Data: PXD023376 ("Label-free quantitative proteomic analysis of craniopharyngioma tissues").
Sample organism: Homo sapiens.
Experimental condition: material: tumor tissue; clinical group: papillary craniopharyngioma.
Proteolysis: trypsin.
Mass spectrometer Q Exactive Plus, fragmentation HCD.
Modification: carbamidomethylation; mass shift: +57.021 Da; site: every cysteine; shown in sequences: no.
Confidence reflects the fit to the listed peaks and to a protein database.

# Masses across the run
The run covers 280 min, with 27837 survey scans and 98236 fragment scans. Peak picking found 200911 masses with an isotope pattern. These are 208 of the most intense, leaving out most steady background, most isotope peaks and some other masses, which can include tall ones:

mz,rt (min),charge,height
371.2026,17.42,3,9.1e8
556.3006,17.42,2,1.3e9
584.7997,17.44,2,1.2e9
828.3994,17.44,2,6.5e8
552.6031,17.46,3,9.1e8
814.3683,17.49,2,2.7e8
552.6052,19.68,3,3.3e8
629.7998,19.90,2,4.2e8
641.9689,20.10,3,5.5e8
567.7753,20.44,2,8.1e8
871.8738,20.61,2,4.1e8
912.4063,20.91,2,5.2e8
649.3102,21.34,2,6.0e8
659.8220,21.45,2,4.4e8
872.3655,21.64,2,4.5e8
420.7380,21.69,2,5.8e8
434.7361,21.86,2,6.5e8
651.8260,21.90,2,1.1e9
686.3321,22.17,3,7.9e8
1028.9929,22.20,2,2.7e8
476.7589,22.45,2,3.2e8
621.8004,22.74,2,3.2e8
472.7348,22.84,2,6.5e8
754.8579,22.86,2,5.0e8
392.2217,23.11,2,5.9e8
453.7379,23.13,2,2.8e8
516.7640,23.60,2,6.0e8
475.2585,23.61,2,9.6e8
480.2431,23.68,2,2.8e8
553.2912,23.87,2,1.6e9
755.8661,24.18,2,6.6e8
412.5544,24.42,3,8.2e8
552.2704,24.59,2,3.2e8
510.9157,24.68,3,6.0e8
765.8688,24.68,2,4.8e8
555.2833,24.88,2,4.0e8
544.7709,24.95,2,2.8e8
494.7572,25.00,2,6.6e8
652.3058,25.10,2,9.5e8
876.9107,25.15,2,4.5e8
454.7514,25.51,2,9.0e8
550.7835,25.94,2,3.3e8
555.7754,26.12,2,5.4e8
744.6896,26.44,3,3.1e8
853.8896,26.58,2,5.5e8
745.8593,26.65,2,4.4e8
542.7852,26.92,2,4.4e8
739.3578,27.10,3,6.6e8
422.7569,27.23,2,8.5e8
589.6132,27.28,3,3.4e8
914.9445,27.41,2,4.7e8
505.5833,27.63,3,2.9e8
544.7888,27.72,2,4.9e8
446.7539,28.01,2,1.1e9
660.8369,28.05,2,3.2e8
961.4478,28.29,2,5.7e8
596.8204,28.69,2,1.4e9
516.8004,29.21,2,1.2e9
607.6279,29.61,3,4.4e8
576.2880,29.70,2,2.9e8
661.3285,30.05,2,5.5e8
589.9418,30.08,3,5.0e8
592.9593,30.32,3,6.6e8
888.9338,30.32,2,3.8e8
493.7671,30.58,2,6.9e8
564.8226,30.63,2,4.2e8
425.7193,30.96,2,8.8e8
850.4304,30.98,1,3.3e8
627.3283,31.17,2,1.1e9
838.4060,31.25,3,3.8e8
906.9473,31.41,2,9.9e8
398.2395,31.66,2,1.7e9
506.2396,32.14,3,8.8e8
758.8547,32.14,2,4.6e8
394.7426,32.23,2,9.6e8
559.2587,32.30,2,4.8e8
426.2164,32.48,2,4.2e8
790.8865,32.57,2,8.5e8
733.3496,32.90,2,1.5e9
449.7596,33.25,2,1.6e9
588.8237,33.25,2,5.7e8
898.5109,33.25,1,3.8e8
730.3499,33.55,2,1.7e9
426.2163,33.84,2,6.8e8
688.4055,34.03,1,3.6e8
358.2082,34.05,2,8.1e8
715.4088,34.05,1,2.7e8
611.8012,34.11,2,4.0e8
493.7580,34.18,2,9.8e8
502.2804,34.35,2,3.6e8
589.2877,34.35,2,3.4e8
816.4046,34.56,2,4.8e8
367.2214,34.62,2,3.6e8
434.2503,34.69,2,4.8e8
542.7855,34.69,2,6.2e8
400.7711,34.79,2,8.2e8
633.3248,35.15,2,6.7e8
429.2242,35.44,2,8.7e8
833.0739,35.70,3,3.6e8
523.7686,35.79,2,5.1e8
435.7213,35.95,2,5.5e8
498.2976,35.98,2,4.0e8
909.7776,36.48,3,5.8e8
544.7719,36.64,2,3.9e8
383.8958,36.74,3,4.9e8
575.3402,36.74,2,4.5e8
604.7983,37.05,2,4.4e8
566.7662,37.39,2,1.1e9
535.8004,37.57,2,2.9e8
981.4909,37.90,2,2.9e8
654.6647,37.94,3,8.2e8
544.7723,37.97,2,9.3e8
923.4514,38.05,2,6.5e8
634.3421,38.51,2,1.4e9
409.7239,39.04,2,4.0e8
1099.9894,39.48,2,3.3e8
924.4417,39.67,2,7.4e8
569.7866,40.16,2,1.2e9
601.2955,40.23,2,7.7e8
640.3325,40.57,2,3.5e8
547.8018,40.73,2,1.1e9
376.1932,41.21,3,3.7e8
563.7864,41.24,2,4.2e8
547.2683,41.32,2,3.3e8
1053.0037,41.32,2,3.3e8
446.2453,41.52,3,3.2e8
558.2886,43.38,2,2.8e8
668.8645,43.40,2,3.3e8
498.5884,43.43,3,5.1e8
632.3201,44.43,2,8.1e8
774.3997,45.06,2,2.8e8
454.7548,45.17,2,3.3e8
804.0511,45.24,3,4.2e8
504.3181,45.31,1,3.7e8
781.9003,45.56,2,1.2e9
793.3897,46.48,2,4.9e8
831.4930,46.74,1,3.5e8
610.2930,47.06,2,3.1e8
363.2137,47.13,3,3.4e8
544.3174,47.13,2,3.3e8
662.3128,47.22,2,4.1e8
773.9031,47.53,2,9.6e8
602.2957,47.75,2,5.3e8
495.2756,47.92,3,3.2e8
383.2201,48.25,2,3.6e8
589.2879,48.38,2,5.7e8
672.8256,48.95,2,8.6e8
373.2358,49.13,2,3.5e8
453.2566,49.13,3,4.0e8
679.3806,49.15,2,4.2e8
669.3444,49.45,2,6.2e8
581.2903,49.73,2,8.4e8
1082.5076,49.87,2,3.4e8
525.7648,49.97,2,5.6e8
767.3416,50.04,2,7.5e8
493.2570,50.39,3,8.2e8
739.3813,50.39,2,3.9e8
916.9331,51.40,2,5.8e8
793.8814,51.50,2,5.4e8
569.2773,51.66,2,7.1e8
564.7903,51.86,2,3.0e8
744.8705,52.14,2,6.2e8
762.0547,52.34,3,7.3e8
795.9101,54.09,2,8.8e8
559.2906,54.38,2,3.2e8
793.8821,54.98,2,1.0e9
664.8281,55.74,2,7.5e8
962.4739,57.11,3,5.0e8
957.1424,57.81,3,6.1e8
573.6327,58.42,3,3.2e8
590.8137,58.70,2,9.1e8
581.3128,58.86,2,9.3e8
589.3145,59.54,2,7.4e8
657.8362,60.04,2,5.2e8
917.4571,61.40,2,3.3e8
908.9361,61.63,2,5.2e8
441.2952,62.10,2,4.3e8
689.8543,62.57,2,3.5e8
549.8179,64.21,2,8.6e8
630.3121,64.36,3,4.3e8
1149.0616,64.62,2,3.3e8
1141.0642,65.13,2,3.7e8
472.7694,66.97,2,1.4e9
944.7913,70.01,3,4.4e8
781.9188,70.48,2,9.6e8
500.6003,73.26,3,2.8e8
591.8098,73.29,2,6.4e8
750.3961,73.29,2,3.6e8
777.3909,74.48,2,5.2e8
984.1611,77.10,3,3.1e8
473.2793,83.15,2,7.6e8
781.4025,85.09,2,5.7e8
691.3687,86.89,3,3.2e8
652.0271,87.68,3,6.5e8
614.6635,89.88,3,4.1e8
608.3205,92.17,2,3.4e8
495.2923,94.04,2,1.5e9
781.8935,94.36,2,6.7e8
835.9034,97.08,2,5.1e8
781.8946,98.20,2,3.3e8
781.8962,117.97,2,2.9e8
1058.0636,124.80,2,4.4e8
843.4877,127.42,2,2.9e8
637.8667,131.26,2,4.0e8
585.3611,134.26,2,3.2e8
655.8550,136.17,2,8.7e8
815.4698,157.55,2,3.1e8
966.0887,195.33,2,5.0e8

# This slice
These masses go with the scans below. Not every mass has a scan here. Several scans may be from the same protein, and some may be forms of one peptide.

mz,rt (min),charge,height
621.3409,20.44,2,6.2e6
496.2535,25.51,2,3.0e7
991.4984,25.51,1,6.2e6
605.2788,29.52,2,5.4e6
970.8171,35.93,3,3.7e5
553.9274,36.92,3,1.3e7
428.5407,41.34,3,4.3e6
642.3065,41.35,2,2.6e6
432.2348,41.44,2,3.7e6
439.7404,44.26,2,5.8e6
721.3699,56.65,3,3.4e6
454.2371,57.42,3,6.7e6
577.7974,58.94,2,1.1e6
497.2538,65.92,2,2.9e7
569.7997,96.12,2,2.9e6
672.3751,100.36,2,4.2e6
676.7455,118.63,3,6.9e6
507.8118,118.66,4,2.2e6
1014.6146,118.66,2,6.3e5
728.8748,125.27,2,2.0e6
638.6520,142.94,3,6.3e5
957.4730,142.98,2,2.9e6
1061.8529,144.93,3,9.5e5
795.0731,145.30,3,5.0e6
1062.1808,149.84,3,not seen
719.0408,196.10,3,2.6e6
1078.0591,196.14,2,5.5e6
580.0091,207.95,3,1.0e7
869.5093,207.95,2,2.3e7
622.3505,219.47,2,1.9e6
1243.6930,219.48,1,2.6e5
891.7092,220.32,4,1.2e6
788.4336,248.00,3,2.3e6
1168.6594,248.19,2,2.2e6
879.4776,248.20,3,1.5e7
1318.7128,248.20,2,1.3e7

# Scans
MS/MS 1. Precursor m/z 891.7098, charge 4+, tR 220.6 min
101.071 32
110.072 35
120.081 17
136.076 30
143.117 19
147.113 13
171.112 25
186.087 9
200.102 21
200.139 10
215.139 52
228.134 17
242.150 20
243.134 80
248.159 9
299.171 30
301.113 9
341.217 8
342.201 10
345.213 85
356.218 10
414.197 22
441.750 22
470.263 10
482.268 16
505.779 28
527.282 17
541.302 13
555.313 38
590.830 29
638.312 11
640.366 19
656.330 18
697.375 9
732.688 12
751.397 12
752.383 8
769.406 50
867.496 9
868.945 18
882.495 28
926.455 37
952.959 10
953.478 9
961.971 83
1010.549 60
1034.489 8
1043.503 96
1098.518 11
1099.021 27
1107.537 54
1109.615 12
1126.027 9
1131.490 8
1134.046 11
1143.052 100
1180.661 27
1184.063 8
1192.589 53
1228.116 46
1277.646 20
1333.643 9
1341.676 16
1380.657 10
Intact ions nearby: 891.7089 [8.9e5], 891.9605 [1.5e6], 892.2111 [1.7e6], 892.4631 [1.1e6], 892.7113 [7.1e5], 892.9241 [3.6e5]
What each peak is: 147.113 (y1) | 248.159 (y2) | 345.213 (y3) | 482.268 (y4) | 1380.657 (y11) | 868.945 (y14++) | 926.455 (y15++) | 961.971 (y16++) | 1043.503 (y17++) | 1107.537 (y18++) | 1143.052 (y19++) | 1192.589 (y20++) | 1228.116 (y21++) | 1277.646 (y22++) | 1341.676 (y23++) | 243.134 (b2) | 356.218 (b3) | 541.302 (b5) | 656.330 (b6) | 769.406 (b7) | 882.495 (b8) | 1010.549 (b9) | 1109.615 (b10) | 1180.661 (b11) | 952.959 (y16-H2O++) | 1034.489 (y17-H2O++) | 1098.518 (y18-H2O++) | 1099.021 (y18-NH3++) | 1134.046 (y19-H2O++) | 1184.063 (y20-NH3++) | 638.312 (b6-H2O) | 751.397 (b7-H2O) | 752.383 (b7-NH3) | 215.139 (a2) | 143.117 (int. IG-CO) | 171.112 (int. IG) | 186.087 (int. GQ) | 200.102 (int. AQ) | 200.139 (int. QV-CO) | 228.134 (int. QV) | 242.150 (int. IQ) | 299.171 (int. IGQ) | 301.113 (int. GQD) | 341.217 (int. IQV) | 342.201 (int. DLI) | 414.197 (int. IGQD) | 470.263 (int. QDLI) | 101.071 (imm(Q)) | 110.072 (imm(H)) | 120.081 (imm(F)) | 136.076 (imm(Y))
Possible peptides:
1. LEIGQDLIQVAVAQYADTVRPEFYFNTHPTK, 99%

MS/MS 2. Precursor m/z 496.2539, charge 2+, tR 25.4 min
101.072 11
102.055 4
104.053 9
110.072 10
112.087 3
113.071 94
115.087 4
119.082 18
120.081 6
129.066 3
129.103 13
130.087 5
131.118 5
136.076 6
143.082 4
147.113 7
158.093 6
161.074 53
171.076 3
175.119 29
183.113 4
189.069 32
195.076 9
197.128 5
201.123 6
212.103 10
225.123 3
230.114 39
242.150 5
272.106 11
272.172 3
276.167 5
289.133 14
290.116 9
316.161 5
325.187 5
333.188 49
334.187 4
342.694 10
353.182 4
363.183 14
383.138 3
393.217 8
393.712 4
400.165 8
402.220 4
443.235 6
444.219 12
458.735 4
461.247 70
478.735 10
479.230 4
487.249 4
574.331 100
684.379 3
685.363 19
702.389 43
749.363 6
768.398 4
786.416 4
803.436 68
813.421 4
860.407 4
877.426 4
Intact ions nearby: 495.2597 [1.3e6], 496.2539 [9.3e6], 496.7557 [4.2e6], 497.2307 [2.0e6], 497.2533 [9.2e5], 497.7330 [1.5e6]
What each peak is: 175.119 (y1) | 276.167 (y2) | 333.188 (y3) | 461.247 (y4) | 574.331 (y5) | 702.389 (y6) | 803.436 (y7) | 402.220 (y7++) | 189.069 (b2) | 290.116 (b3) | 158.093 (y1-NH3) | 316.161 (y3-NH3) | 443.235 (y4-H2O) | 444.219 (y4-NH3) | 684.379 (y6-H2O) | 685.363 (y6-NH3) | 342.694 (y6-H2O++) | 786.416 (y7-NH3) | 393.217 (y7-H2O++) | 393.712 (y7-NH3++) | 458.735 (y8-H2O++) | 272.106 (b3-H2O) | 400.165 (b4-H2O) | 161.074 (a2) | 487.249 (prec-H2O++) | 212.103 (int. TQ-H2O) | 230.114 (int. TQ) | 242.150 (int. QL) | 101.072 (imm(Q)) | 104.053 (imm(M)) | 112.087 (imm(R-NH3))
Possible peptides:
1. GMTQLQGTR, 99%

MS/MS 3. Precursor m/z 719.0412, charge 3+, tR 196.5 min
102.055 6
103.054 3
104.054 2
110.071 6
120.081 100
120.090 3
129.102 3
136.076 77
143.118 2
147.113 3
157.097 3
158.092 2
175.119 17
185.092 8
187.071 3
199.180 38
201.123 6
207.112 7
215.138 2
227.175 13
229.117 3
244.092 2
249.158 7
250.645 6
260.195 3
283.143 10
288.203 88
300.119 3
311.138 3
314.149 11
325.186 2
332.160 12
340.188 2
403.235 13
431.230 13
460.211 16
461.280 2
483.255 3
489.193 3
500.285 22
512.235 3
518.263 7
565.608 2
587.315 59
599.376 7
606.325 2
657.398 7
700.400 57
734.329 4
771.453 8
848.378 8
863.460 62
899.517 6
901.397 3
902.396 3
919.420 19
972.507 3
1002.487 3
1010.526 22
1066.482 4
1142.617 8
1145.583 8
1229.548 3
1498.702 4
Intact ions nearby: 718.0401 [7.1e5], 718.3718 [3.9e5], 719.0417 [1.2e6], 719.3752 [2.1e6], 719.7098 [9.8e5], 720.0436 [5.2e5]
What each peak is: 175.119 (y1) | 288.203 (y2) | 403.235 (y3) | 500.285 (y4) | 250.645 (y4++) | 587.315 (y5) | 700.400 (y6) | 863.460 (y7) | 1010.526 (y8) | 227.175 (b2) | 657.398 (b6) | 1145.583 (b11) | 158.092 (y1-NH3) | 483.255 (y4-NH3) | 199.180 (a2) | 157.097 (int. PS-CO) | 185.092 (int. PS) | 201.123 (int. LS) | 229.117 (int. DI) | 244.092 (int. EN) | 283.143 (int. FY-CO) | 300.119 (int. SPD) | 311.138 (int. FY) | 314.149 (int. PSF-H2O) | 332.160 (int. PSF) | 431.230 (int. PSFV) | 518.263 (int. PSFVS) | 102.055 (imm(E)) | 120.081 (imm(F)) | 136.076 (imm(Y))
Possible peptides:
1. LLPSFVSSENAFYLSPDIR, 99%

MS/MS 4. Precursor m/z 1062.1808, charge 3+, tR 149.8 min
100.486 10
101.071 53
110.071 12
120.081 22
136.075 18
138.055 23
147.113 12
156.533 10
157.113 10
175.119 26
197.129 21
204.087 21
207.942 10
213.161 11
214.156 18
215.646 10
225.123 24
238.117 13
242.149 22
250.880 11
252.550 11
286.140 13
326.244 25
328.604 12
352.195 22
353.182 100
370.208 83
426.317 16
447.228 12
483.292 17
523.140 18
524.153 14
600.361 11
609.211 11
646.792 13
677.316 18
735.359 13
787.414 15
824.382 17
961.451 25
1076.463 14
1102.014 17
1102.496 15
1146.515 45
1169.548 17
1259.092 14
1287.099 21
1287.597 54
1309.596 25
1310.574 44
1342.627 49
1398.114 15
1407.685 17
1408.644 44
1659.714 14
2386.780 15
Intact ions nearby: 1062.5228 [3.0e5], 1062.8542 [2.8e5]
What each peak is: 175.119 (y1) | 447.228 (y5) | 677.316 (y7) | 824.382 (y8) | 961.451 (y9) | 1076.463 (y10) | 1310.574 (y12) | 1659.714 (y15) | 1102.014 (y21++) | 1259.092 (y25++) | 1287.597 (y26++) | 242.149 (b2) | 370.208 (b3) | 483.292 (b4) | 646.792 (y12-H2O++) | 1342.627 (y27-H2O++) | 225.123 (b2-NH3) | 352.195 (b3-H2O) | 353.182 (b3-NH3) | 101.071 (a1) | 214.156 (a2) | 110.071 (imm(H)) | 120.081 (imm(F)) | 136.075 (imm(Y))
Possible peptides:
1. QLQLQGGSGLNTGSALSYVYAN(deam)HFTEAGGSR, 65%
2. QLQLQGGSGLN(deam)TGSALSYVYANHFTEAGGSR, 15%
3. something unlisted, 20%

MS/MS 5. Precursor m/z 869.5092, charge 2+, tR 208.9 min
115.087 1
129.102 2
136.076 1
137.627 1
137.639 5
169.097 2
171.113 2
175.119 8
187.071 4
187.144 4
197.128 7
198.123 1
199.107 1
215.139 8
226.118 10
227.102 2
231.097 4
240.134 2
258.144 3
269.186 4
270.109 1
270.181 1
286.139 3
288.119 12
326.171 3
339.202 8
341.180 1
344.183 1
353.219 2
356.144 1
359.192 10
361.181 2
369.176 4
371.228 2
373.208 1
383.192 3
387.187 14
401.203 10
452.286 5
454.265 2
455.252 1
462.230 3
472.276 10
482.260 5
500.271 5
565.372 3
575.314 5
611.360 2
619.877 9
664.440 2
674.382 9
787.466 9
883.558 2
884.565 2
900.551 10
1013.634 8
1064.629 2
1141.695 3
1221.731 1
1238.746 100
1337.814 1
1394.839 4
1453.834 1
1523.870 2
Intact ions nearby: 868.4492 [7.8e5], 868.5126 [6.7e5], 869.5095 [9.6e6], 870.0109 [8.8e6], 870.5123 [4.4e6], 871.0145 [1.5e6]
What each peak is: 175.119 (y1) | 361.181 (y3) | 462.230 (y4) | 575.314 (y5) | 674.382 (y6) | 787.466 (y7) | 900.551 (y8) | 1013.634 (y9) | 1141.695 (y10) | 1238.746 (y11) | 619.877 (y11++) | 1337.814 (y12) | 1394.839 (y13) | 1523.870 (y14) | 215.139 (b2) | 344.183 (b3) | 401.203 (b4) | 500.271 (b5) | 1064.629 (b10) | 611.360 (y11-NH3++) | 197.128 (b2-H2O) | 326.171 (b3-H2O) | 383.192 (b4-H2O) | 482.260 (b5-H2O) | 187.144 (a2) | 373.208 (a4) | 472.276 (a5) | 187.071 (int. EG) | 198.123 (int. PQ-CO) | 226.118 (int. PQ) | 231.097 (int. TE) | 270.109 (int. TEG-H2O) | 286.139 (int. EGV) | 288.119 (int. TEG) | 339.202 (int. PQL) | 387.187 (int. TEGV) | 452.286 (int. PQLL) | 565.372 (int. PQLLI) | 664.440 (int. PQLLIV)
Possible peptides:
1. ITEGVPQLLIVLTADR, 99%

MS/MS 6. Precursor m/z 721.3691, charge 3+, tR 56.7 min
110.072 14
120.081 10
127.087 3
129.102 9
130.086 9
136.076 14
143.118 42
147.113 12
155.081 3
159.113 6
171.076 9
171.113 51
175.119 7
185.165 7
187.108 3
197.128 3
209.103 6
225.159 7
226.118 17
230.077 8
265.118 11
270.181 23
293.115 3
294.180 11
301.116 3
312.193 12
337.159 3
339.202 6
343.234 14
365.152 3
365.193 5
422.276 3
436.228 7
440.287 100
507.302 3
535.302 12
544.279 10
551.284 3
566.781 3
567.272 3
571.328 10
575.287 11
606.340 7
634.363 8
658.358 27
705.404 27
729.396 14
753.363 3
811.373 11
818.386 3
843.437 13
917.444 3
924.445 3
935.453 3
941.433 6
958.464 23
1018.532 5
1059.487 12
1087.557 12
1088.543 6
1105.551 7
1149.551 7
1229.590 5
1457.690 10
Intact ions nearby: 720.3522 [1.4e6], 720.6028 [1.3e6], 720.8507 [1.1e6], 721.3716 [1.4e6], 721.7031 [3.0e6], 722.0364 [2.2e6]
What each peak is: 147.113 (y1) | 343.234 (y3) | 440.287 (y4) | 571.328 (y5) | 658.358 (y6) | 729.396 (y7) | 843.437 (y8) | 958.464 (y9) | 1457.690 (y14) | 171.113 (b2) | 270.181 (b3) | 634.363 (b6) | 705.404 (b7) | 1018.532 (b10) | 129.102 (y1-H2O) | 130.086 (y1-NH3) | 422.276 (y4-H2O) | 941.433 (y9-NH3) | 1087.557 (b11-H2O) | 1088.543 (b11-NH3) | 544.279 (b11-H2O++) | 143.118 (a2) | 159.113 (int. SV-CO) | 187.108 (int. SV) | 197.128 (int. PV) | 209.103 (int. HA) | 230.077 (int. DN) | 294.180 (int. PPV) | 301.116 (int. DNA) | 337.159 (int. QHA) | 365.193 (int. VQH) | 436.228 (int. VQHA) | 110.072 (imm(H))
Possible peptides:
1. VAVVQHAPSESVDNASMPPVK, 99%

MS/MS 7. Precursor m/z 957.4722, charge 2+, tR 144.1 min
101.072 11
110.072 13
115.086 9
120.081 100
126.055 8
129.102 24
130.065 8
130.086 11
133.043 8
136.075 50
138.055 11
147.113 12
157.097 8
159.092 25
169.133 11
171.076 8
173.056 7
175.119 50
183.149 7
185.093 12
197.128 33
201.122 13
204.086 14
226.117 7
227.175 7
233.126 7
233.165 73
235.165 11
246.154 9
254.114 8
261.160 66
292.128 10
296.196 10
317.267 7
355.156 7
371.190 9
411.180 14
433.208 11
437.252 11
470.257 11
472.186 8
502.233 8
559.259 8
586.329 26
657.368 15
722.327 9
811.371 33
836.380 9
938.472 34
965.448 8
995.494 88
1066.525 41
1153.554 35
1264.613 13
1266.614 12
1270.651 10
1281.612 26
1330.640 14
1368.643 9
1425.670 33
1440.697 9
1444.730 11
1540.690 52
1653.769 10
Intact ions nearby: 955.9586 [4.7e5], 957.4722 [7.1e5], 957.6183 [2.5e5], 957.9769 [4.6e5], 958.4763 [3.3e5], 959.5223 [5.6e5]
What each peak is: 175.119 (y1) | 437.252 (y3) | 938.472 (y7) | 995.494 (y8) | 1066.525 (y9) | 1153.554 (y10) | 1281.612 (y11) | 1368.643 (y12) | 1425.670 (y13) | 1540.690 (y14) | 1653.769 (y15) | 261.160 (b2) | 1264.613 (y11-NH3) | 233.165 (a2) | 173.056 (int. DG) | 226.117 (int. AGP) | 227.175 (int. LI) | 292.128 (int. QY) | 101.072 (imm(Q)) | 120.081 (imm(F)) | 136.075 (imm(Y))
Possible peptides:
1. FLIDGSQSAGPEFQYVR, 99%

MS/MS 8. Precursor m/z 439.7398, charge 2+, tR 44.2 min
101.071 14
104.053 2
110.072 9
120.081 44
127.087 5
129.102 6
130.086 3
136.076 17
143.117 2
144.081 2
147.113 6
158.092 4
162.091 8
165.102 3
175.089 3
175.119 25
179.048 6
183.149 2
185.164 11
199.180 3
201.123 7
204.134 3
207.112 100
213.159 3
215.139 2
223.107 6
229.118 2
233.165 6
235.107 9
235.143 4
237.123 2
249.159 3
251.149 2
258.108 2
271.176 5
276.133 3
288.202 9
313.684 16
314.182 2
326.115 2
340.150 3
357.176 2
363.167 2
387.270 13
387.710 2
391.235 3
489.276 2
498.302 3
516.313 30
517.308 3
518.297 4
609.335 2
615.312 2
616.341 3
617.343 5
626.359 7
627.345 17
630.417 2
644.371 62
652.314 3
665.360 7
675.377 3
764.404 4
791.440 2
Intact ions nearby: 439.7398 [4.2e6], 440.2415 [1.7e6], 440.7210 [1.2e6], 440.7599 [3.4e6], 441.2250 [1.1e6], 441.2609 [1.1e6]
What each peak is: 175.119 (y1) | 288.202 (y2) | 387.270 (y3) | 516.313 (y4) | 644.371 (y5) | 791.440 (y6) | 235.107 (b2) | 363.167 (b3) | 158.092 (y1-NH3) | 271.176 (y2-NH3) | 498.302 (y4-H2O) | 626.359 (y5-H2O) | 627.345 (y5-NH3) | 313.684 (y5-H2O++) | 387.710 (y6-NH3++) | 207.112 (a2) | 185.164 (int. VL-CO) | 201.123 (int. EV-CO) | 213.159 (int. VL) | 229.118 (int. EV) | 258.108 (int. QE) | 276.133 (int. FQ) | 357.176 (int. QEV) | 101.071 (imm(Q)) | 120.081 (imm(F))
Possible peptides:
1. SFQEVLR, 99%

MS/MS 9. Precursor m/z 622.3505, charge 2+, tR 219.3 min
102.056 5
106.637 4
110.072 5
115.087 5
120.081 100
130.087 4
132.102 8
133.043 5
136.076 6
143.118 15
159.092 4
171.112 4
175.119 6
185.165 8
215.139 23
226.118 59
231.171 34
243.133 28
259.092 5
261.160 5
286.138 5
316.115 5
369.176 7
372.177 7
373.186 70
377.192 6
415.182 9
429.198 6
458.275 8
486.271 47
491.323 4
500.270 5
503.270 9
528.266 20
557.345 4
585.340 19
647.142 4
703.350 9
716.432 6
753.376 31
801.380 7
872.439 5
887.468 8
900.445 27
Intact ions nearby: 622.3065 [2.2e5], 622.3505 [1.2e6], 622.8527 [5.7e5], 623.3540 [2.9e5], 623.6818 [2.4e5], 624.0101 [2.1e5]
What each peak is: 132.102 (y1) | 231.171 (y2) | 491.323 (y4) | 716.432 (y6) | 243.133 (b2) | 372.177 (b3) | 429.198 (b4) | 528.266 (b5) | 753.376 (b7) | 900.445 (b8) | 215.139 (a2) | 500.270 (a5) | 226.118 (int. PQ) | 259.092 (int. EE) | 261.160 (int. FL) | 286.138 (int. EGV) | 316.115 (int. EEG) | 373.186 (int. PQF) | 415.182 (int. EEGV) | 486.271 (int. PQFL) | 585.340 (int. PQFLV) | 102.056 (imm(E)) | 120.081 (imm(F))
Possible peptides:
1. IEEGVPQFLVL, 99%

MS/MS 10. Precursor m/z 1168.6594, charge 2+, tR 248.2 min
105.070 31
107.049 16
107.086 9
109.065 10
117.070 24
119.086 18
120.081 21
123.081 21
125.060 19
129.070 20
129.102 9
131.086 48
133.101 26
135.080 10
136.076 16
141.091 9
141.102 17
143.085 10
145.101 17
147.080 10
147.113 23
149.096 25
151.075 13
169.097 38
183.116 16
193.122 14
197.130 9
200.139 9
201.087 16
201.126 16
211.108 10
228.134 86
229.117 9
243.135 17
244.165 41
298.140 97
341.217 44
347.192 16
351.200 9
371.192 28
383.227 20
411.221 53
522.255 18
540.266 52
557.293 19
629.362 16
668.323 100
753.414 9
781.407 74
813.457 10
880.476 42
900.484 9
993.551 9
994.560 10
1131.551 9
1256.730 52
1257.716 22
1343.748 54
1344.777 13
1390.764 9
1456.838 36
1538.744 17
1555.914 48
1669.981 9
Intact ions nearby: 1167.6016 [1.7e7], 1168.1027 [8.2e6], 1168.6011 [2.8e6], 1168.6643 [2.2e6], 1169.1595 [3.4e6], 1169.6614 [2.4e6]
What each peak is: 147.113 (y1) | 244.165 (y2) | 1256.730 (y12) | 1343.748 (y13) | 1456.838 (y14) | 1555.914 (y15) | 169.097 (b2) | 298.140 (b3) | 411.221 (b4) | 540.266 (b5) | 668.323 (b6) | 781.407 (b7) | 880.476 (b8) | 993.551 (b9) | 129.102 (y1-H2O) | 522.255 (b5-H2O) | 141.102 (a2) | 383.227 (a4) | 753.414 (a7) | 201.087 (int. AE) | 243.135 (int. EL) | 341.217 (int. QIV) | 371.192 (int. LEQ) | 120.081 (imm(F)) | 994.560 (b9 iso1)
Possible peptides:
1. PAELEQIVLSPAFILAAESLPK, 99%

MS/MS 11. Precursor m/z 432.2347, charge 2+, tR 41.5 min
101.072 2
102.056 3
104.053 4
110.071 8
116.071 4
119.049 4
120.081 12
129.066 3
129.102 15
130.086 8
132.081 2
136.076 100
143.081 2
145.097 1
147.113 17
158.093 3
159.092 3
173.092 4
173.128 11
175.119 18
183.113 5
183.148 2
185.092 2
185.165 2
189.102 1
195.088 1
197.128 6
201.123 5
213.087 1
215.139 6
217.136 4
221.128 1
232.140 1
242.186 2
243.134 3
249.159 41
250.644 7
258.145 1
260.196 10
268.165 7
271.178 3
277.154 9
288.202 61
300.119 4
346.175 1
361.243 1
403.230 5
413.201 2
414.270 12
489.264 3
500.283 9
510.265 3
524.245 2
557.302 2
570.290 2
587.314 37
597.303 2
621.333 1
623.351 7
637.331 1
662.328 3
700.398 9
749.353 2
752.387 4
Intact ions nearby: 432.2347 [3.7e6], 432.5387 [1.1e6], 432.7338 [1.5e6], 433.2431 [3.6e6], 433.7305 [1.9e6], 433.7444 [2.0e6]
Relative to scan 3, this peptide measures about 1291.65 Da lighter. Shared peaks include scan 3's y1, y2, y3, y4, y4++, y5 and y6.
What each peak is: 175.119 (y1) | 288.202 (y2) | 403.230 (y3) | 500.283 (y4) | 250.644 (y4++) | 587.314 (y5) | 700.398 (y6) | 277.154 (b2) | 158.093 (y1-NH3) | 271.178 (y2-NH3) | 570.290 (y5-NH3) | 346.175 (b3-H2O) | 249.159 (a2) | 173.128 (int. LS-CO) | 183.113 (int. LS-H2O) | 185.092 (int. SP) | 201.123 (int. LS) | 213.087 (int. PD) | 300.119 (int. SPD) | 413.201 (int. LSPD) | 136.076 (imm(Y))
Possible peptides:
1. YLSPDIR, 99%

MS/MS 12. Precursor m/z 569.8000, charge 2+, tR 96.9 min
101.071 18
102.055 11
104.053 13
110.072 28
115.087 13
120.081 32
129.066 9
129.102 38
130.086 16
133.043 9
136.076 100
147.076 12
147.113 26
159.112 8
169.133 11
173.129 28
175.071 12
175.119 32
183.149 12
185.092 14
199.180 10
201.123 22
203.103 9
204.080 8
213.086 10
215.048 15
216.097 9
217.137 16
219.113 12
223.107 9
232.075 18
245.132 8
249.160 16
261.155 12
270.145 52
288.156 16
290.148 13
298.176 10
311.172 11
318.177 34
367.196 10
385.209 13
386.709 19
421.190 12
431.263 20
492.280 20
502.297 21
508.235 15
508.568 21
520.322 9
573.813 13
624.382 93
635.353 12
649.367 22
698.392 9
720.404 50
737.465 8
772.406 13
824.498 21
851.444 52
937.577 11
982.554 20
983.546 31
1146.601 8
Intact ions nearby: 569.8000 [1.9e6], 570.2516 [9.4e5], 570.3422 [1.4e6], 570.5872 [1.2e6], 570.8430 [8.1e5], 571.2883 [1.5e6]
What each peak is: 147.113 (y1) | 261.155 (y2) | 318.177 (y3) | 431.263 (y4) | 502.297 (y5) | 649.367 (y6) | 720.404 (y7) | 851.444 (y8) | 175.071 (b2) | 288.156 (b3) | 129.102 (y1-H2O) | 130.086 (y1-NH3) | 270.145 (b3-H2O) | 147.076 (a2) | 290.148 (int. AFA) | 421.190 (int. MAFA) | 104.053 (imm(M)) | 120.081 (imm(F))
Possible peptides:
1. SSIMAFAIGNK, 99%
Probably co-isolated: TTLSLPAPAIR, charge 2, m/z 570.34; its peaks: 175.119 (y1) | 203.103 (b2) | 624.382 (y6) | 737.465 (y7) | 824.498 (y8) | 937.577 (y9)

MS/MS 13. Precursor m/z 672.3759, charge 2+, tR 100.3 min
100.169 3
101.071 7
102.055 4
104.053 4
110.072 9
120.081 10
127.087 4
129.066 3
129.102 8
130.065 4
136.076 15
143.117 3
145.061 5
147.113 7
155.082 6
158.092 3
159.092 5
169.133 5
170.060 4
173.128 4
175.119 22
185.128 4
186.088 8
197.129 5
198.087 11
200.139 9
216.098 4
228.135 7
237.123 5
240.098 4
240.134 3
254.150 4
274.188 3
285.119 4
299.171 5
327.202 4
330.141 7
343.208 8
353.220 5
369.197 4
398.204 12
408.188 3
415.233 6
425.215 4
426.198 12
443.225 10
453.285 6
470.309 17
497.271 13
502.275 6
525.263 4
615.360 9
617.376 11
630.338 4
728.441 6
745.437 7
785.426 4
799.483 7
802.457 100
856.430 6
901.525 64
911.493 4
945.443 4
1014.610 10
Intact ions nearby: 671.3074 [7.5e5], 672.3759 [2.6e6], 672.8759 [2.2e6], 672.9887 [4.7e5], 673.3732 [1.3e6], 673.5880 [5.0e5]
What each peak is: 175.119 (y1) | 274.188 (y2) | 470.309 (y4) | 617.376 (y5) | 745.437 (y6) | 802.457 (y7) | 901.525 (y8) | 1014.610 (y9) | 145.061 (b2) | 216.098 (b3) | 330.141 (b4) | 443.225 (b5) | 158.092 (y1-NH3) | 453.285 (y4-NH3) | 785.426 (y7-NH3) | 198.087 (b3-H2O) | 425.215 (b5-H2O) | 426.198 (b5-NH3) | 525.263 (b6-NH3) | 856.430 (b9-H2O) | 415.233 (a5) | 169.133 (int. PV-CO) | 186.088 (int. AN) | 197.129 (int. PV) | 200.139 (int. NL-CO) | 228.135 (int. NL) | 299.171 (int. ANL) | 327.202 (int. NLV) | 101.071 (imm(Q)) | 120.081 (imm(F))
Possible peptides:
1. GSANLVGQFPVVR, 99%

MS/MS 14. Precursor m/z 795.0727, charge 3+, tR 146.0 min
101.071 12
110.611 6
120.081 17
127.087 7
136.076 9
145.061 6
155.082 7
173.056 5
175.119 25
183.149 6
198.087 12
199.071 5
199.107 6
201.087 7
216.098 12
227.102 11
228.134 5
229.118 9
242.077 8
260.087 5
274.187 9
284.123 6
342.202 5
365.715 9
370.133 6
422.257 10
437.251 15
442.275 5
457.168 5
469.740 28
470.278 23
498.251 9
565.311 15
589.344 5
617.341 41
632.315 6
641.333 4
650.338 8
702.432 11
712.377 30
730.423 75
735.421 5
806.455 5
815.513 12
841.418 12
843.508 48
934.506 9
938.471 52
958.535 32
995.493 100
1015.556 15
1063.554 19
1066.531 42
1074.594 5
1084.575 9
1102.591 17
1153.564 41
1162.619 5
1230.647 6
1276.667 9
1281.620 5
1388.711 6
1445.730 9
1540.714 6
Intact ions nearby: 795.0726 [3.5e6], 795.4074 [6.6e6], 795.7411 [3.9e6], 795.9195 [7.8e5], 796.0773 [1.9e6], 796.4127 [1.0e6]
Compared with scan 7, this peptide measures about 469.27 Da heavier. The peaks in common include scan 7's y1, y3, y7, y8, y9, y10, y11 and y14. Moved by the same mass: scan 7's b2 to 730.423 (b6 here).
What each peak is: 175.119 (y1) | 274.187 (y2) | 437.251 (y3) | 565.311 (y4) | 712.377 (y5) | 841.418 (y6) | 938.471 (y7) | 469.740 (y7++) | 995.493 (y8) | 498.251 (y8++) | 1066.531 (y9) | 1153.564 (y10) | 1281.620 (y11) | 1540.714 (y14) | 617.341 (b5) | 730.423 (b6) | 365.715 (b6++) | 843.508 (b7) | 422.257 (b7++) | 958.535 (b8) | 1015.556 (b9) | 1102.591 (b10) | 1230.647 (b11) | 1388.711 (b13) | 1445.730 (b14) | 632.315 (y11-H2O++) | 1084.575 (b10-H2O) | 650.338 (b12-H2O++) | 589.344 (a5) | 702.432 (a6) | 815.513 (a7) | 1074.594 (a10) | 127.087 (int. GP-CO) | 145.061 (int. GS) | 155.082 (int. GP) | 173.056 (int. DG) | 198.087 (int. SQ-H2O) | 199.107 (int. PE-CO) | 216.098 (int. SQ) | 227.102 (int. PE) | 229.118 (int. ID) | 242.077 (int. DGS-H2O) | 260.087 (int. DGS) | 284.123 (int. GPE) | 342.202 (int. LID) | 101.071 (imm(Q)) | 120.081 (imm(F)) | 136.076 (imm(Y))
Possible peptides:
1. RDVVFLIDGSQSAGPEFQYVR, 99%

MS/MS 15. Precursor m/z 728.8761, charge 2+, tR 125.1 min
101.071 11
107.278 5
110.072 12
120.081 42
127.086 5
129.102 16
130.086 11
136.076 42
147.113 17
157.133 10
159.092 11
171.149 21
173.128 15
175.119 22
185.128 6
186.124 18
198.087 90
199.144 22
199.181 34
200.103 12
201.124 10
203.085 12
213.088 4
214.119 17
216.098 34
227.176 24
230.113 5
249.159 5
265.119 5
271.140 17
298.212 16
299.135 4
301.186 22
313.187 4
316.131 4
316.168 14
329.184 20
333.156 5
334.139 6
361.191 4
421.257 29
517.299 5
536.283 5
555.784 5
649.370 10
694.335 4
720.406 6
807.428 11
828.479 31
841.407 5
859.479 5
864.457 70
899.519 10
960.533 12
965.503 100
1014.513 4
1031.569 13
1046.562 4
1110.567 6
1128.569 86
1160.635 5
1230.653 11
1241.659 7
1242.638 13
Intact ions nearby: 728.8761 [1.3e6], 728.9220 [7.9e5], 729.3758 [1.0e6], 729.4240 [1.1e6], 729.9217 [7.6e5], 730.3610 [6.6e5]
What each peak is: 175.119 (y1) | 421.257 (y3) | 536.283 (y4) | 649.370 (y5) | 720.406 (y6) | 807.428 (y7) | 864.457 (y8) | 965.503 (y9) | 1128.569 (y10) | 1241.659 (y11) | 216.098 (b3) | 329.184 (b4) | 1110.567 (y10-H2O) | 555.784 (y10-H2O++) | 198.087 (b3-H2O) | 301.186 (a4) | 157.133 (int. AL-CO) | 185.128 (int. AL) | 265.119 (int. YT) | 120.081 (imm(F)) | 136.076 (imm(Y))
Possible peptides:
1. GSALYTGSALDFVR, 99%

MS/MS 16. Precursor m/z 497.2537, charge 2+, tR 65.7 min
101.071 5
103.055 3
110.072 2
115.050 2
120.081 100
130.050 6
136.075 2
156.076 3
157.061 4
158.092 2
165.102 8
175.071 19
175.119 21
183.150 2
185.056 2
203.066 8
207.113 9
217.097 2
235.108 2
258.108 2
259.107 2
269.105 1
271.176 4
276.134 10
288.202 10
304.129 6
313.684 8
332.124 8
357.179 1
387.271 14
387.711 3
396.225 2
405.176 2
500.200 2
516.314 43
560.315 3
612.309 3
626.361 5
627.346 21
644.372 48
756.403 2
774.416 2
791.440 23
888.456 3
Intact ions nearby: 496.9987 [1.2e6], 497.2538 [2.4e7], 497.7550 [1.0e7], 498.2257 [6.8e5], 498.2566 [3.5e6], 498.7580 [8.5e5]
Relative to scan 8, the neutral mass is about 115.03 Da heavier. The peaks in common include scan 8's y1, y2, y3, y4, y5 and y6.
What each peak is: 175.119 (y1) | 288.202 (y2) | 387.271 (y3) | 516.314 (y4) | 644.372 (y5) | 791.440 (y6) | 396.225 (y6++) | 203.066 (b2) | 158.092 (y1-NH3) | 271.176 (y2-NH3) | 626.361 (y5-H2O) | 627.346 (y5-NH3) | 313.684 (y5-H2O++) | 774.416 (y6-NH3) | 387.711 (y6-NH3++) | 185.056 (b2-H2O) | 332.124 (b3-H2O) | 175.071 (a2) | 207.113 (int. SF-CO) | 217.097 (int. SF-H2O) | 235.108 (int. SF) | 258.108 (int. QE) | 276.134 (int. FQ) | 357.179 (int. QEV) | 405.176 (int. FQE) | 101.071 (imm(Q)) | 120.081 (imm(F))
Possible peptides:
1. DSFQEVLR, 99%

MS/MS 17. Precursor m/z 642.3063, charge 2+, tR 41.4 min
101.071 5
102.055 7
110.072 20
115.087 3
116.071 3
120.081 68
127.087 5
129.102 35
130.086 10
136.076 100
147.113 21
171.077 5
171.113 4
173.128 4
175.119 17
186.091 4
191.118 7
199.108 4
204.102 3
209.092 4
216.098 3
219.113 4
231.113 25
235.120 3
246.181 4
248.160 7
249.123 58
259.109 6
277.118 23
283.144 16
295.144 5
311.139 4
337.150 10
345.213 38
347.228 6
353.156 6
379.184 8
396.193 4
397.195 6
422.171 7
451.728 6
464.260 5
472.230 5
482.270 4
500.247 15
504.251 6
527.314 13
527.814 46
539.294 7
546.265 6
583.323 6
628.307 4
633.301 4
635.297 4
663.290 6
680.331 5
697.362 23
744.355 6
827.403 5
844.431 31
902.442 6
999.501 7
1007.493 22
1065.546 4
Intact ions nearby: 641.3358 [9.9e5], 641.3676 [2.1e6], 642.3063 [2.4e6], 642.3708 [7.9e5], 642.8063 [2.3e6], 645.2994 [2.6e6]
Relative to scan 1, this peptide measures about 2280.21 Da lighter. The peaks in common include scan 1's y1, y2, y3 and y4.
What each peak is: 147.113 (y1) | 248.160 (y2) | 345.213 (y3) | 482.270 (y4) | 583.323 (y5) | 697.362 (y6) | 844.431 (y7) | 1007.493 (y8) | 504.251 (y8++) | 277.118 (b2) | 129.102 (y1-H2O) | 130.086 (y1-NH3) | 464.260 (y4-H2O) | 680.331 (y6-NH3) | 827.403 (y7-NH3) | 259.109 (b2-H2O) | 422.171 (b3-H2O) | 102.055 (a1) | 249.123 (a2) | 633.301 (prec-H2O++) | 171.113 (int. PT-CO) | 199.108 (int. PT) | 216.098 (int. NT) | 235.120 (int. HP) | 283.144 (int. FY-CO) | 311.139 (int. FY) | 353.156 (int. NTH) | 110.072 (imm(H)) | 120.081 (imm(F)) | 136.076 (imm(Y))
Possible peptides:
1. EFYFNTHPTK, 99%

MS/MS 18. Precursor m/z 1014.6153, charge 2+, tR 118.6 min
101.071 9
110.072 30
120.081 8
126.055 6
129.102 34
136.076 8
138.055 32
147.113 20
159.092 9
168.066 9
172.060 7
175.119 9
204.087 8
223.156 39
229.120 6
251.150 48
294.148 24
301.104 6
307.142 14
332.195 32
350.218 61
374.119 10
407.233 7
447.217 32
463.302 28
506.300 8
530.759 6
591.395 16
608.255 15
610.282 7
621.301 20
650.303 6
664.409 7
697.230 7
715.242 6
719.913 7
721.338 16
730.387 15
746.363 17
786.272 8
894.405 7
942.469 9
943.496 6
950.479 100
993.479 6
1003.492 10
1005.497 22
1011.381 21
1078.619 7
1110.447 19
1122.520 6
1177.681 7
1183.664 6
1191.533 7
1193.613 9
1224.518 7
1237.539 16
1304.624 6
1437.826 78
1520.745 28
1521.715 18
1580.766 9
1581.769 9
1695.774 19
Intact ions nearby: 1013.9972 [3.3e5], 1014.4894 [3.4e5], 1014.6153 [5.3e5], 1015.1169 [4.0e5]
What each peak is: 147.113 (y1) | 1437.826 (y13) | 251.150 (b2) | 350.218 (b3) | 463.302 (b4) | 591.395 (b5) | 664.409 (b12++) | 129.102 (y1-H2O) | 223.156 (a2) | 101.071 (imm(Q)) | 110.072 (imm(H))
Possible peptides:
1. HIVLKPPTIVTQVIEVNK, 90%

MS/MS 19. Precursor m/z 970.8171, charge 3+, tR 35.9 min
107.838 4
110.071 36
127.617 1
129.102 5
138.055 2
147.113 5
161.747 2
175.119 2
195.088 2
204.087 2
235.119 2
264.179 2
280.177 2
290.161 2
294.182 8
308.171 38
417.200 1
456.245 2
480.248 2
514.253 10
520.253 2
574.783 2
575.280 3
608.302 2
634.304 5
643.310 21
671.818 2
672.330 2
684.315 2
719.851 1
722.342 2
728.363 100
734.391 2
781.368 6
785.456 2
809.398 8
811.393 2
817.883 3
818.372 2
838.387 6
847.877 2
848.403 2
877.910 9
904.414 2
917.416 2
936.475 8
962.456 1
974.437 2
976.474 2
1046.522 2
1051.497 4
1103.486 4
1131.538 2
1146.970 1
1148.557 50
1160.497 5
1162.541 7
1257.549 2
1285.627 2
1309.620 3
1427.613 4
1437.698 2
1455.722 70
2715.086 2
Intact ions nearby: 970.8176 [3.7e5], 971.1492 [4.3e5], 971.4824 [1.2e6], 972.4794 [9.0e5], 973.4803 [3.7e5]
What each peak is: -
Possible peptides: unassigned

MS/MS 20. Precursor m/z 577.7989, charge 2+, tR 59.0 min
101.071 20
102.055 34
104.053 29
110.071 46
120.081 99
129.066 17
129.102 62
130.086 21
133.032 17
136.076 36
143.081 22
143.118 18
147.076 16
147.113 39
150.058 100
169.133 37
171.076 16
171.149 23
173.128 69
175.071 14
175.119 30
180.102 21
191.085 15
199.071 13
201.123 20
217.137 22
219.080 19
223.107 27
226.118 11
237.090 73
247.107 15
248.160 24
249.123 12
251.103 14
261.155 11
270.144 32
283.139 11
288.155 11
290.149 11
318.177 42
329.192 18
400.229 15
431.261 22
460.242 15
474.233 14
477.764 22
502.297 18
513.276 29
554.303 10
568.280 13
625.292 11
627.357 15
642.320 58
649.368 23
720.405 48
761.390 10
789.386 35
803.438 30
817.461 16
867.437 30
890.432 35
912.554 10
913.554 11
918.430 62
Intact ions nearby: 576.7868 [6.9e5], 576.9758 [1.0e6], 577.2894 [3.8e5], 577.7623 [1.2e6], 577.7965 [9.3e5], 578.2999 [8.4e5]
Against scan 12, the neutral mass is about 16.00 Da heavier. Shared peaks include scan 12's b3, y1, y2, y3, y4, y5, y6 and y7. Shifted by that mass: that scan's y8 to 867.437.
What each peak is: 147.113 (y1) | 261.155 (y2) | 318.177 (y3) | 431.261 (y4) | 502.297 (y5) | 649.368 (y6) | 720.405 (y7) | 867.437 (y8) | 175.071 (b2) | 288.155 (b3) | 129.102 (y1-H2O) | 130.086 (y1-NH3) | 803.438 (y8-CH4SO) | 270.144 (b3-H2O) | 147.076 (a2) | 290.149 (int. AFA) | 104.053 (imm(M)) | 120.081 (imm(F))
Possible peptides:
1. SSIM(ox)AFAIGNK, 99%

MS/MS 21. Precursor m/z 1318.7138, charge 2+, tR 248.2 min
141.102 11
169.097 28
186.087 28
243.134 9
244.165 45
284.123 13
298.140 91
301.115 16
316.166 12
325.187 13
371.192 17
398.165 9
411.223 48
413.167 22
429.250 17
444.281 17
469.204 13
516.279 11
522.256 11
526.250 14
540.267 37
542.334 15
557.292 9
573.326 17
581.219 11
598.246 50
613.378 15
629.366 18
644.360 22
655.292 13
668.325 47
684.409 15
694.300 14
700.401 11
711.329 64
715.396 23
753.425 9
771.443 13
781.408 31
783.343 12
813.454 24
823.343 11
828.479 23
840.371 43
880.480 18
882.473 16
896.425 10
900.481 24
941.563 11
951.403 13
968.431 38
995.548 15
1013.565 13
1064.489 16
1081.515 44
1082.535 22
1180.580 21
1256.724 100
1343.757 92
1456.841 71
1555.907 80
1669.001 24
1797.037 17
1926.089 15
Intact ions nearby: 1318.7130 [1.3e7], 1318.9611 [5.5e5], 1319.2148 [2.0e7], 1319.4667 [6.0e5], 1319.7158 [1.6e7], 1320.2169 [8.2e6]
Relative to scan 10, the neutral mass is about 300.11 Da heavier. The peaks in common include that scan's y2, y12, y13, y14 and y15. Moved by the same mass: that scan's b2 to 469.204 (b5 here), b3 to 598.246 (b6 here), b4 to 711.329 (b7 here), b5 to 840.371 (b8 here), b6 to 968.431 (b9 here).
What each peak is: 244.165 (y2) | 444.281 (y4) | 573.326 (y5) | 644.360 (y6) | 715.396 (y7) | 828.479 (y8) | 941.563 (y9) | 1256.724 (y12) | 1343.757 (y13) | 1456.841 (y14) | 1555.907 (y15) | 1669.001 (y16) | 1797.037 (y17) | 1926.089 (y18) | 186.087 (b2) | 301.115 (b3) | 398.165 (b4) | 469.204 (b5) | 598.246 (b6) | 711.329 (b7) | 840.371 (b8) | 968.431 (b9) | 1081.515 (b10) | 1180.580 (b11) | 581.219 (b6-NH3) | 694.300 (b7-NH3) | 823.343 (b8-NH3) | 951.403 (b9-NH3) | 1064.489 (b10-NH3) | 141.102 (int. PA-CO) | 169.097 (int. PA) | 243.134 (int. EL) | 284.123 (int. ADP) | 298.140 (int. PAE) | 316.166 (int. PAF) | 371.192 (int. LEQ) | 411.223 (int. PAEL) | 413.167 (int. DPAE) | 429.250 (int. PAFI) | 540.267 (int. PAELE) | 542.334 (int. PAFIL) | 668.325 (int. PAELEQ)
Possible peptides:
1. NADPAELEQIVLSPAFILAAESLPK, 99%

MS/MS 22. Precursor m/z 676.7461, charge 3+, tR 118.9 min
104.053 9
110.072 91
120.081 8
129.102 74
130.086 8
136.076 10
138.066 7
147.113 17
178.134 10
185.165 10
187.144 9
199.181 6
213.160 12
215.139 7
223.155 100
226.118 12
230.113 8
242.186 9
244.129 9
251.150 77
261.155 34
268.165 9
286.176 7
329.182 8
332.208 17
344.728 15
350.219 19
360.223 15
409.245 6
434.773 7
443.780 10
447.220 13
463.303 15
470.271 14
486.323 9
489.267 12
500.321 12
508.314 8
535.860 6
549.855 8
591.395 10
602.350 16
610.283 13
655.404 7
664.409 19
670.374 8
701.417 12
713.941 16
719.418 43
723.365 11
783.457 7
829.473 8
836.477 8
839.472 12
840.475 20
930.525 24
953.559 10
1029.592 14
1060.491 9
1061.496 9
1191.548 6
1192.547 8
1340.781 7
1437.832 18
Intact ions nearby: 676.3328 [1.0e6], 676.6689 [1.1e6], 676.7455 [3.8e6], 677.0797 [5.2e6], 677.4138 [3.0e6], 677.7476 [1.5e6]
Same neutral mass as scan 18, in a different charge state and at about the same time. Recurring here: scan 18's b2, b3, b4, b5, b12++, y1 and y13.
What each peak is: 147.113 (y1) | 261.155 (y2) | 360.223 (y3) | 489.267 (y4) | 602.350 (y5) | 701.417 (y6) | 829.473 (y7) | 930.525 (y8) | 1029.592 (y9) | 1340.781 (y12) | 1437.832 (y13) | 719.418 (y13++) | 251.150 (b2) | 350.219 (b3) | 463.303 (b4) | 591.395 (b5) | 344.728 (b6++) | 443.780 (b8++) | 500.321 (b9++) | 549.855 (b10++) | 664.409 (b12++) | 713.941 (b13++) | 129.102 (y1-H2O) | 130.086 (y1-NH3) | 244.129 (y2-NH3) | 332.208 (b3-H2O) | 434.773 (b8-H2O++) | 655.404 (b12-H2O++) | 223.155 (a2) | 185.165 (int. IV-CO) | 187.144 (int. TI-CO) | 213.160 (int. IV) | 215.139 (int. TI) | 230.113 (int. TQ) | 242.186 (int. LK) | 329.182 (int. VTQ) | 409.245 (int. PPTI) | 508.314 (int. PPTIV) | 110.072 (imm(H))
Possible peptides:
1. HIVLKPPTIVTQVIEVNK, 99%

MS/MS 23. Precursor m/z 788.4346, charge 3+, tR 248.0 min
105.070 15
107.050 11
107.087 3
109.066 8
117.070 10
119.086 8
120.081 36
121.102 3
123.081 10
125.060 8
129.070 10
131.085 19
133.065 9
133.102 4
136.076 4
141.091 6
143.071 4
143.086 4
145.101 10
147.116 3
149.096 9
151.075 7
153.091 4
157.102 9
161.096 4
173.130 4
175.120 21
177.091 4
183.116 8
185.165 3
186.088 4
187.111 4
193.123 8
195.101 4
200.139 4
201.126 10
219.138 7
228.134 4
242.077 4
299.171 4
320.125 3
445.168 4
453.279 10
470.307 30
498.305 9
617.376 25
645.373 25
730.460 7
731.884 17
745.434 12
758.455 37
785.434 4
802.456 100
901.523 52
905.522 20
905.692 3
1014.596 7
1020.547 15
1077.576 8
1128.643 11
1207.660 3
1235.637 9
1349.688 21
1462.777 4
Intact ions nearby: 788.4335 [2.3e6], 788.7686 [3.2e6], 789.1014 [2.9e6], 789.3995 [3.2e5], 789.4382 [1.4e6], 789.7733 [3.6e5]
Against scan 13, the neutral mass is about 1019.54 Da heavier. Shared peaks include scan 13's y1, y4, y5, y6, y7, y8 and y9. Moved by the same mass: that scan's b3 to 1235.637 (b11 here), b4 to 1349.688 (b12 here), b5 to 1462.777 (b13 here).
What each peak is: 175.120 (y1) | 470.307 (y4) | 617.376 (y5) | 745.434 (y6) | 802.456 (y7) | 901.523 (y8) | 1014.596 (y9) | 1128.643 (y10) | 498.305 (b4) | 645.373 (b5) | 758.455 (b6) | 905.522 (b7) | 1020.547 (b8) | 1077.576 (b9) | 1235.637 (b11) | 1349.688 (b12) | 1462.777 (b13) | 731.884 (b13++) | 453.279 (y4-NH3) | 785.434 (y7-NH3) | 730.460 (a6) | 186.088 (int. AN) | 200.139 (int. NL-CO) | 228.134 (int. NL) | 299.171 (int. ANL) | 320.125 (int. FDG) | 120.081 (imm(F))
Possible peptides:
1. RDILFLFDGSANLVGQFPVVR, 99%

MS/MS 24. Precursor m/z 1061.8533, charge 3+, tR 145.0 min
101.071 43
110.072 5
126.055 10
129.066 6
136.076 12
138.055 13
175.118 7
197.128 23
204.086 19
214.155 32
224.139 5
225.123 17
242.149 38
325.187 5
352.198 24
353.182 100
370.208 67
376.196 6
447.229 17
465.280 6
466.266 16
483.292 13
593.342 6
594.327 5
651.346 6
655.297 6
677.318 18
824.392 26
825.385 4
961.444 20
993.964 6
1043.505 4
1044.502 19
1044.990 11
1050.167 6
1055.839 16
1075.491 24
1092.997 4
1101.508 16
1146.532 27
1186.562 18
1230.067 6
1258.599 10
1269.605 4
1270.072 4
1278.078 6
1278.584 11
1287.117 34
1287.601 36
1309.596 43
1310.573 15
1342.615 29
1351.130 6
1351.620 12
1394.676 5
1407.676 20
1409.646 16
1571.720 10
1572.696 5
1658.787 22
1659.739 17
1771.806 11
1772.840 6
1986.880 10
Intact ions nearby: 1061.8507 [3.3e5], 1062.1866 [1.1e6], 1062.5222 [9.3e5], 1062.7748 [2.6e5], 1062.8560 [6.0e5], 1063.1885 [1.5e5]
What each peak is: 175.118 (y1) | 376.196 (y4) | 447.229 (y5) | 677.318 (y7) | 824.392 (y8) | 961.444 (y9) | 1075.491 (y10) | 1146.532 (y11) | 1309.596 (y12) | 655.297 (y12++) | 1571.720 (y14) | 993.964 (y19++) | 1044.502 (y20++) | 1101.508 (y21++) | 1186.562 (y23++) | 1230.067 (y24++) | 1258.599 (y25++) | 1287.117 (y26++) | 1351.130 (y27++) | 1407.676 (y28++) | 242.149 (b2) | 370.208 (b3) | 483.292 (b4) | 1092.997 (y21-NH3++) | 1278.078 (y26-H2O++) | 1278.584 (y26-NH3++) | 1342.615 (y27-NH3++) | 224.139 (b2-H2O) | 225.123 (b2-NH3) | 352.198 (b3-H2O) | 353.182 (b3-NH3) | 465.280 (b4-H2O) | 466.266 (b4-NH3) | 593.342 (b5-H2O) | 594.327 (b5-NH3) | 651.346 (b6-NH3) | 1394.676 (b15-H2O) | 101.071 (a1) | 214.155 (a2) | 1055.839 (prec-H2O+++) | 129.066 (int. AG) | 110.072 (imm(H)) | 136.076 (imm(Y)) | 1351.620 (y27++ iso1)
Possible peptides:
1. QLQLQGGSGLNTGSALSYVYANHFTEAGGSR, 99%

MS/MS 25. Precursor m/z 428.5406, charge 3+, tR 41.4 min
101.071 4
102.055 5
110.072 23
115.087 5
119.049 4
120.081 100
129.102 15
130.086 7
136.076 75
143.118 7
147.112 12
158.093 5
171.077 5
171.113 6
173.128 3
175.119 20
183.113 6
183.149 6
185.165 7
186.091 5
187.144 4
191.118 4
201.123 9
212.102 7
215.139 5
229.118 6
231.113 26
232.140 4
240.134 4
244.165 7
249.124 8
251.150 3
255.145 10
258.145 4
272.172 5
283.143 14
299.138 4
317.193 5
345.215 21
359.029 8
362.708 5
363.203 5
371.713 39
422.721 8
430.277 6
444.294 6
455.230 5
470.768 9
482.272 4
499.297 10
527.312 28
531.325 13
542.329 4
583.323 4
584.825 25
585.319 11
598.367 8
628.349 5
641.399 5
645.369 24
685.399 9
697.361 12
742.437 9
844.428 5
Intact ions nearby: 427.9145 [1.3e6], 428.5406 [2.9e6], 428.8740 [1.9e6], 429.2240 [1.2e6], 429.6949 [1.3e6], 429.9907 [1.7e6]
The same neutral mass as scan 17, in a different charge state and at about the same time. Recurring here: scan 17's y1, y3, y4, y5, y6 and y7.
What each peak is: 147.112 (y1) | 345.215 (y3) | 482.272 (y4) | 583.323 (y5) | 697.361 (y6) | 844.428 (y7) | 422.721 (y7++) | 129.102 (y1-H2O) | 130.086 (y1-NH3) | 102.055 (a1) | 249.124 (a2) | 110.072 (imm(H)) | 120.081 (imm(F)) | 136.076 (imm(Y))
Possible peptides:
1. EFYFNTHPTK, 90%

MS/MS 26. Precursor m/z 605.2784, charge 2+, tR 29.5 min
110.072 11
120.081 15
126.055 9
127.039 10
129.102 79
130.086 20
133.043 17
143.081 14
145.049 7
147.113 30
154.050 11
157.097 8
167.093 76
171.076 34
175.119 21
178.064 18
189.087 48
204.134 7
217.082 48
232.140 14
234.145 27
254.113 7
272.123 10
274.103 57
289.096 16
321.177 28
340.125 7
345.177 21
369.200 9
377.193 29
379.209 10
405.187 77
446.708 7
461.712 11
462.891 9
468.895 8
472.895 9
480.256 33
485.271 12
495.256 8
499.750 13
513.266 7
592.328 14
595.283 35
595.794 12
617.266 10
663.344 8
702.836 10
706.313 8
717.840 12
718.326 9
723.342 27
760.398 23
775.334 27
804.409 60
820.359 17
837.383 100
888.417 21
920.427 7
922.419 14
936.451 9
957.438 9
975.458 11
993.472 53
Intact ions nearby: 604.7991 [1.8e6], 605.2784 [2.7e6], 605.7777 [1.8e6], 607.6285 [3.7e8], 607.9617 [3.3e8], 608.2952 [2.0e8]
What each peak is: 175.119 (y1) | 232.140 (y2) | 379.209 (y3) | 480.256 (y4) | 595.283 (y5) | 723.342 (y6) | 837.383 (y7) | 936.451 (y8) | 993.472 (y9) | 217.082 (b2) | 274.103 (b3) | 706.313 (y6-NH3) | 820.359 (y7-NH3) | 975.458 (y9-H2O) | 189.087 (a2) | 120.081 (imm(F))
Possible peptides:
1. SEGVNQDTFGR, 99%

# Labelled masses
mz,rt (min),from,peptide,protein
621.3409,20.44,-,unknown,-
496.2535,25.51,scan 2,GMTQLQGTR,COL6A3
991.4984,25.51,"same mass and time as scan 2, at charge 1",GMTQLQGTR,COL6A3
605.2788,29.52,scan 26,SEGVNQDTFGR,COL6A3
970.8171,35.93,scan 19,unknown,-
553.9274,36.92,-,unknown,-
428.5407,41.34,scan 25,EFYFNTHPTK,COL6A3
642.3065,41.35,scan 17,EFYFNTHPTK,COL6A3
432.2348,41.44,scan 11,YLSPDIR,COL6A3
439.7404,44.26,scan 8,SFQEVLR,COL6A3
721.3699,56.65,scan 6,VAVVQHAPSESVDNASMPPVK,COL6A3
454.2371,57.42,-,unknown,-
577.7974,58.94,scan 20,SSIM(ox)AFAIGNK,COL6A3
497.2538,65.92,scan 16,DSFQEVLR,COL6A3
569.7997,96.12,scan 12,SSIMAFAIGNK,COL6A3
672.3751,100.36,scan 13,GSANLVGQFPVVR,COL6A3
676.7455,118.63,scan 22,HIVLKPPTIVTQVIEVNK,COL6A3
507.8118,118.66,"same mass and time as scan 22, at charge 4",HIVLKPPTIVTQVIEVNK,COL6A3
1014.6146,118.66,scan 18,HIVLKPPTIVTQVIEVNK,COL6A3
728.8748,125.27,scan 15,GSALYTGSALDFVR,COL6A3
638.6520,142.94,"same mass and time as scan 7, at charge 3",FLIDGSQSAGPEFQYVR,COL6A3
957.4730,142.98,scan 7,FLIDGSQSAGPEFQYVR,COL6A3
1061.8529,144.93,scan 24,QLQLQGGSGLNTGSALSYVYANHFTEAGGSR,COL6A3
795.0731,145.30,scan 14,RDVVFLIDGSQSAGPEFQYVR,COL6A3
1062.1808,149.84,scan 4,QLQLQGGSGLNTGSALSYVYAN(deam)HFTEAGGSR (uncertain),"COL6A3, if the peptide is right"
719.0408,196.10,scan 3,LLPSFVSSENAFYLSPDIR,COL6A3
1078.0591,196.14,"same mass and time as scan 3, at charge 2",LLPSFVSSENAFYLSPDIR,COL6A3
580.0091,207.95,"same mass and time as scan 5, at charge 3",ITEGVPQLLIVLTADR,COL6A3
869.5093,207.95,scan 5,ITEGVPQLLIVLTADR,COL6A3
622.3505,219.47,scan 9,IEEGVPQFLVL,COL6A3
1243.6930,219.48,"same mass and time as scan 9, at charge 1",IEEGVPQFLVL,COL6A3
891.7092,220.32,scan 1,LEIGQDLIQVAVAQYADTVRPEFYFNTHPTK,COL6A3
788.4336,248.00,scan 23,RDILFLFDGSANLVGQFPVVR,COL6A3
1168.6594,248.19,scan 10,PAELEQIVLSPAFILAAESLPK,COL6A3
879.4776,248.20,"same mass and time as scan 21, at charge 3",NADPAELEQIVLSPAFILAAESLPK,COL6A3
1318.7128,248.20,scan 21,NADPAELEQIVLSPAFILAAESLPK,COL6A3

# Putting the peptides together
- Scans 1, 2, 3, 5, 6, 7, 8, 9, 10, 11, 12, 13, 14, 15, 16, 17, 18, 20, 21, 22, 23, 24, 25 and 26: 21 peptides of Collagen alpha-3(VI) chain (COL6A3, P12111). These scans cover residues 426-443, 475-505, 520-533, 575-585, 708-738, 836-856, 977-1001, 1128-1143, 1232-1252, 1332-1342, 1653-1660, 2410-2420, 2664-2684, 2705-2713 and 2815-2833 of its 3177 residues. Scan 4 may belong here too.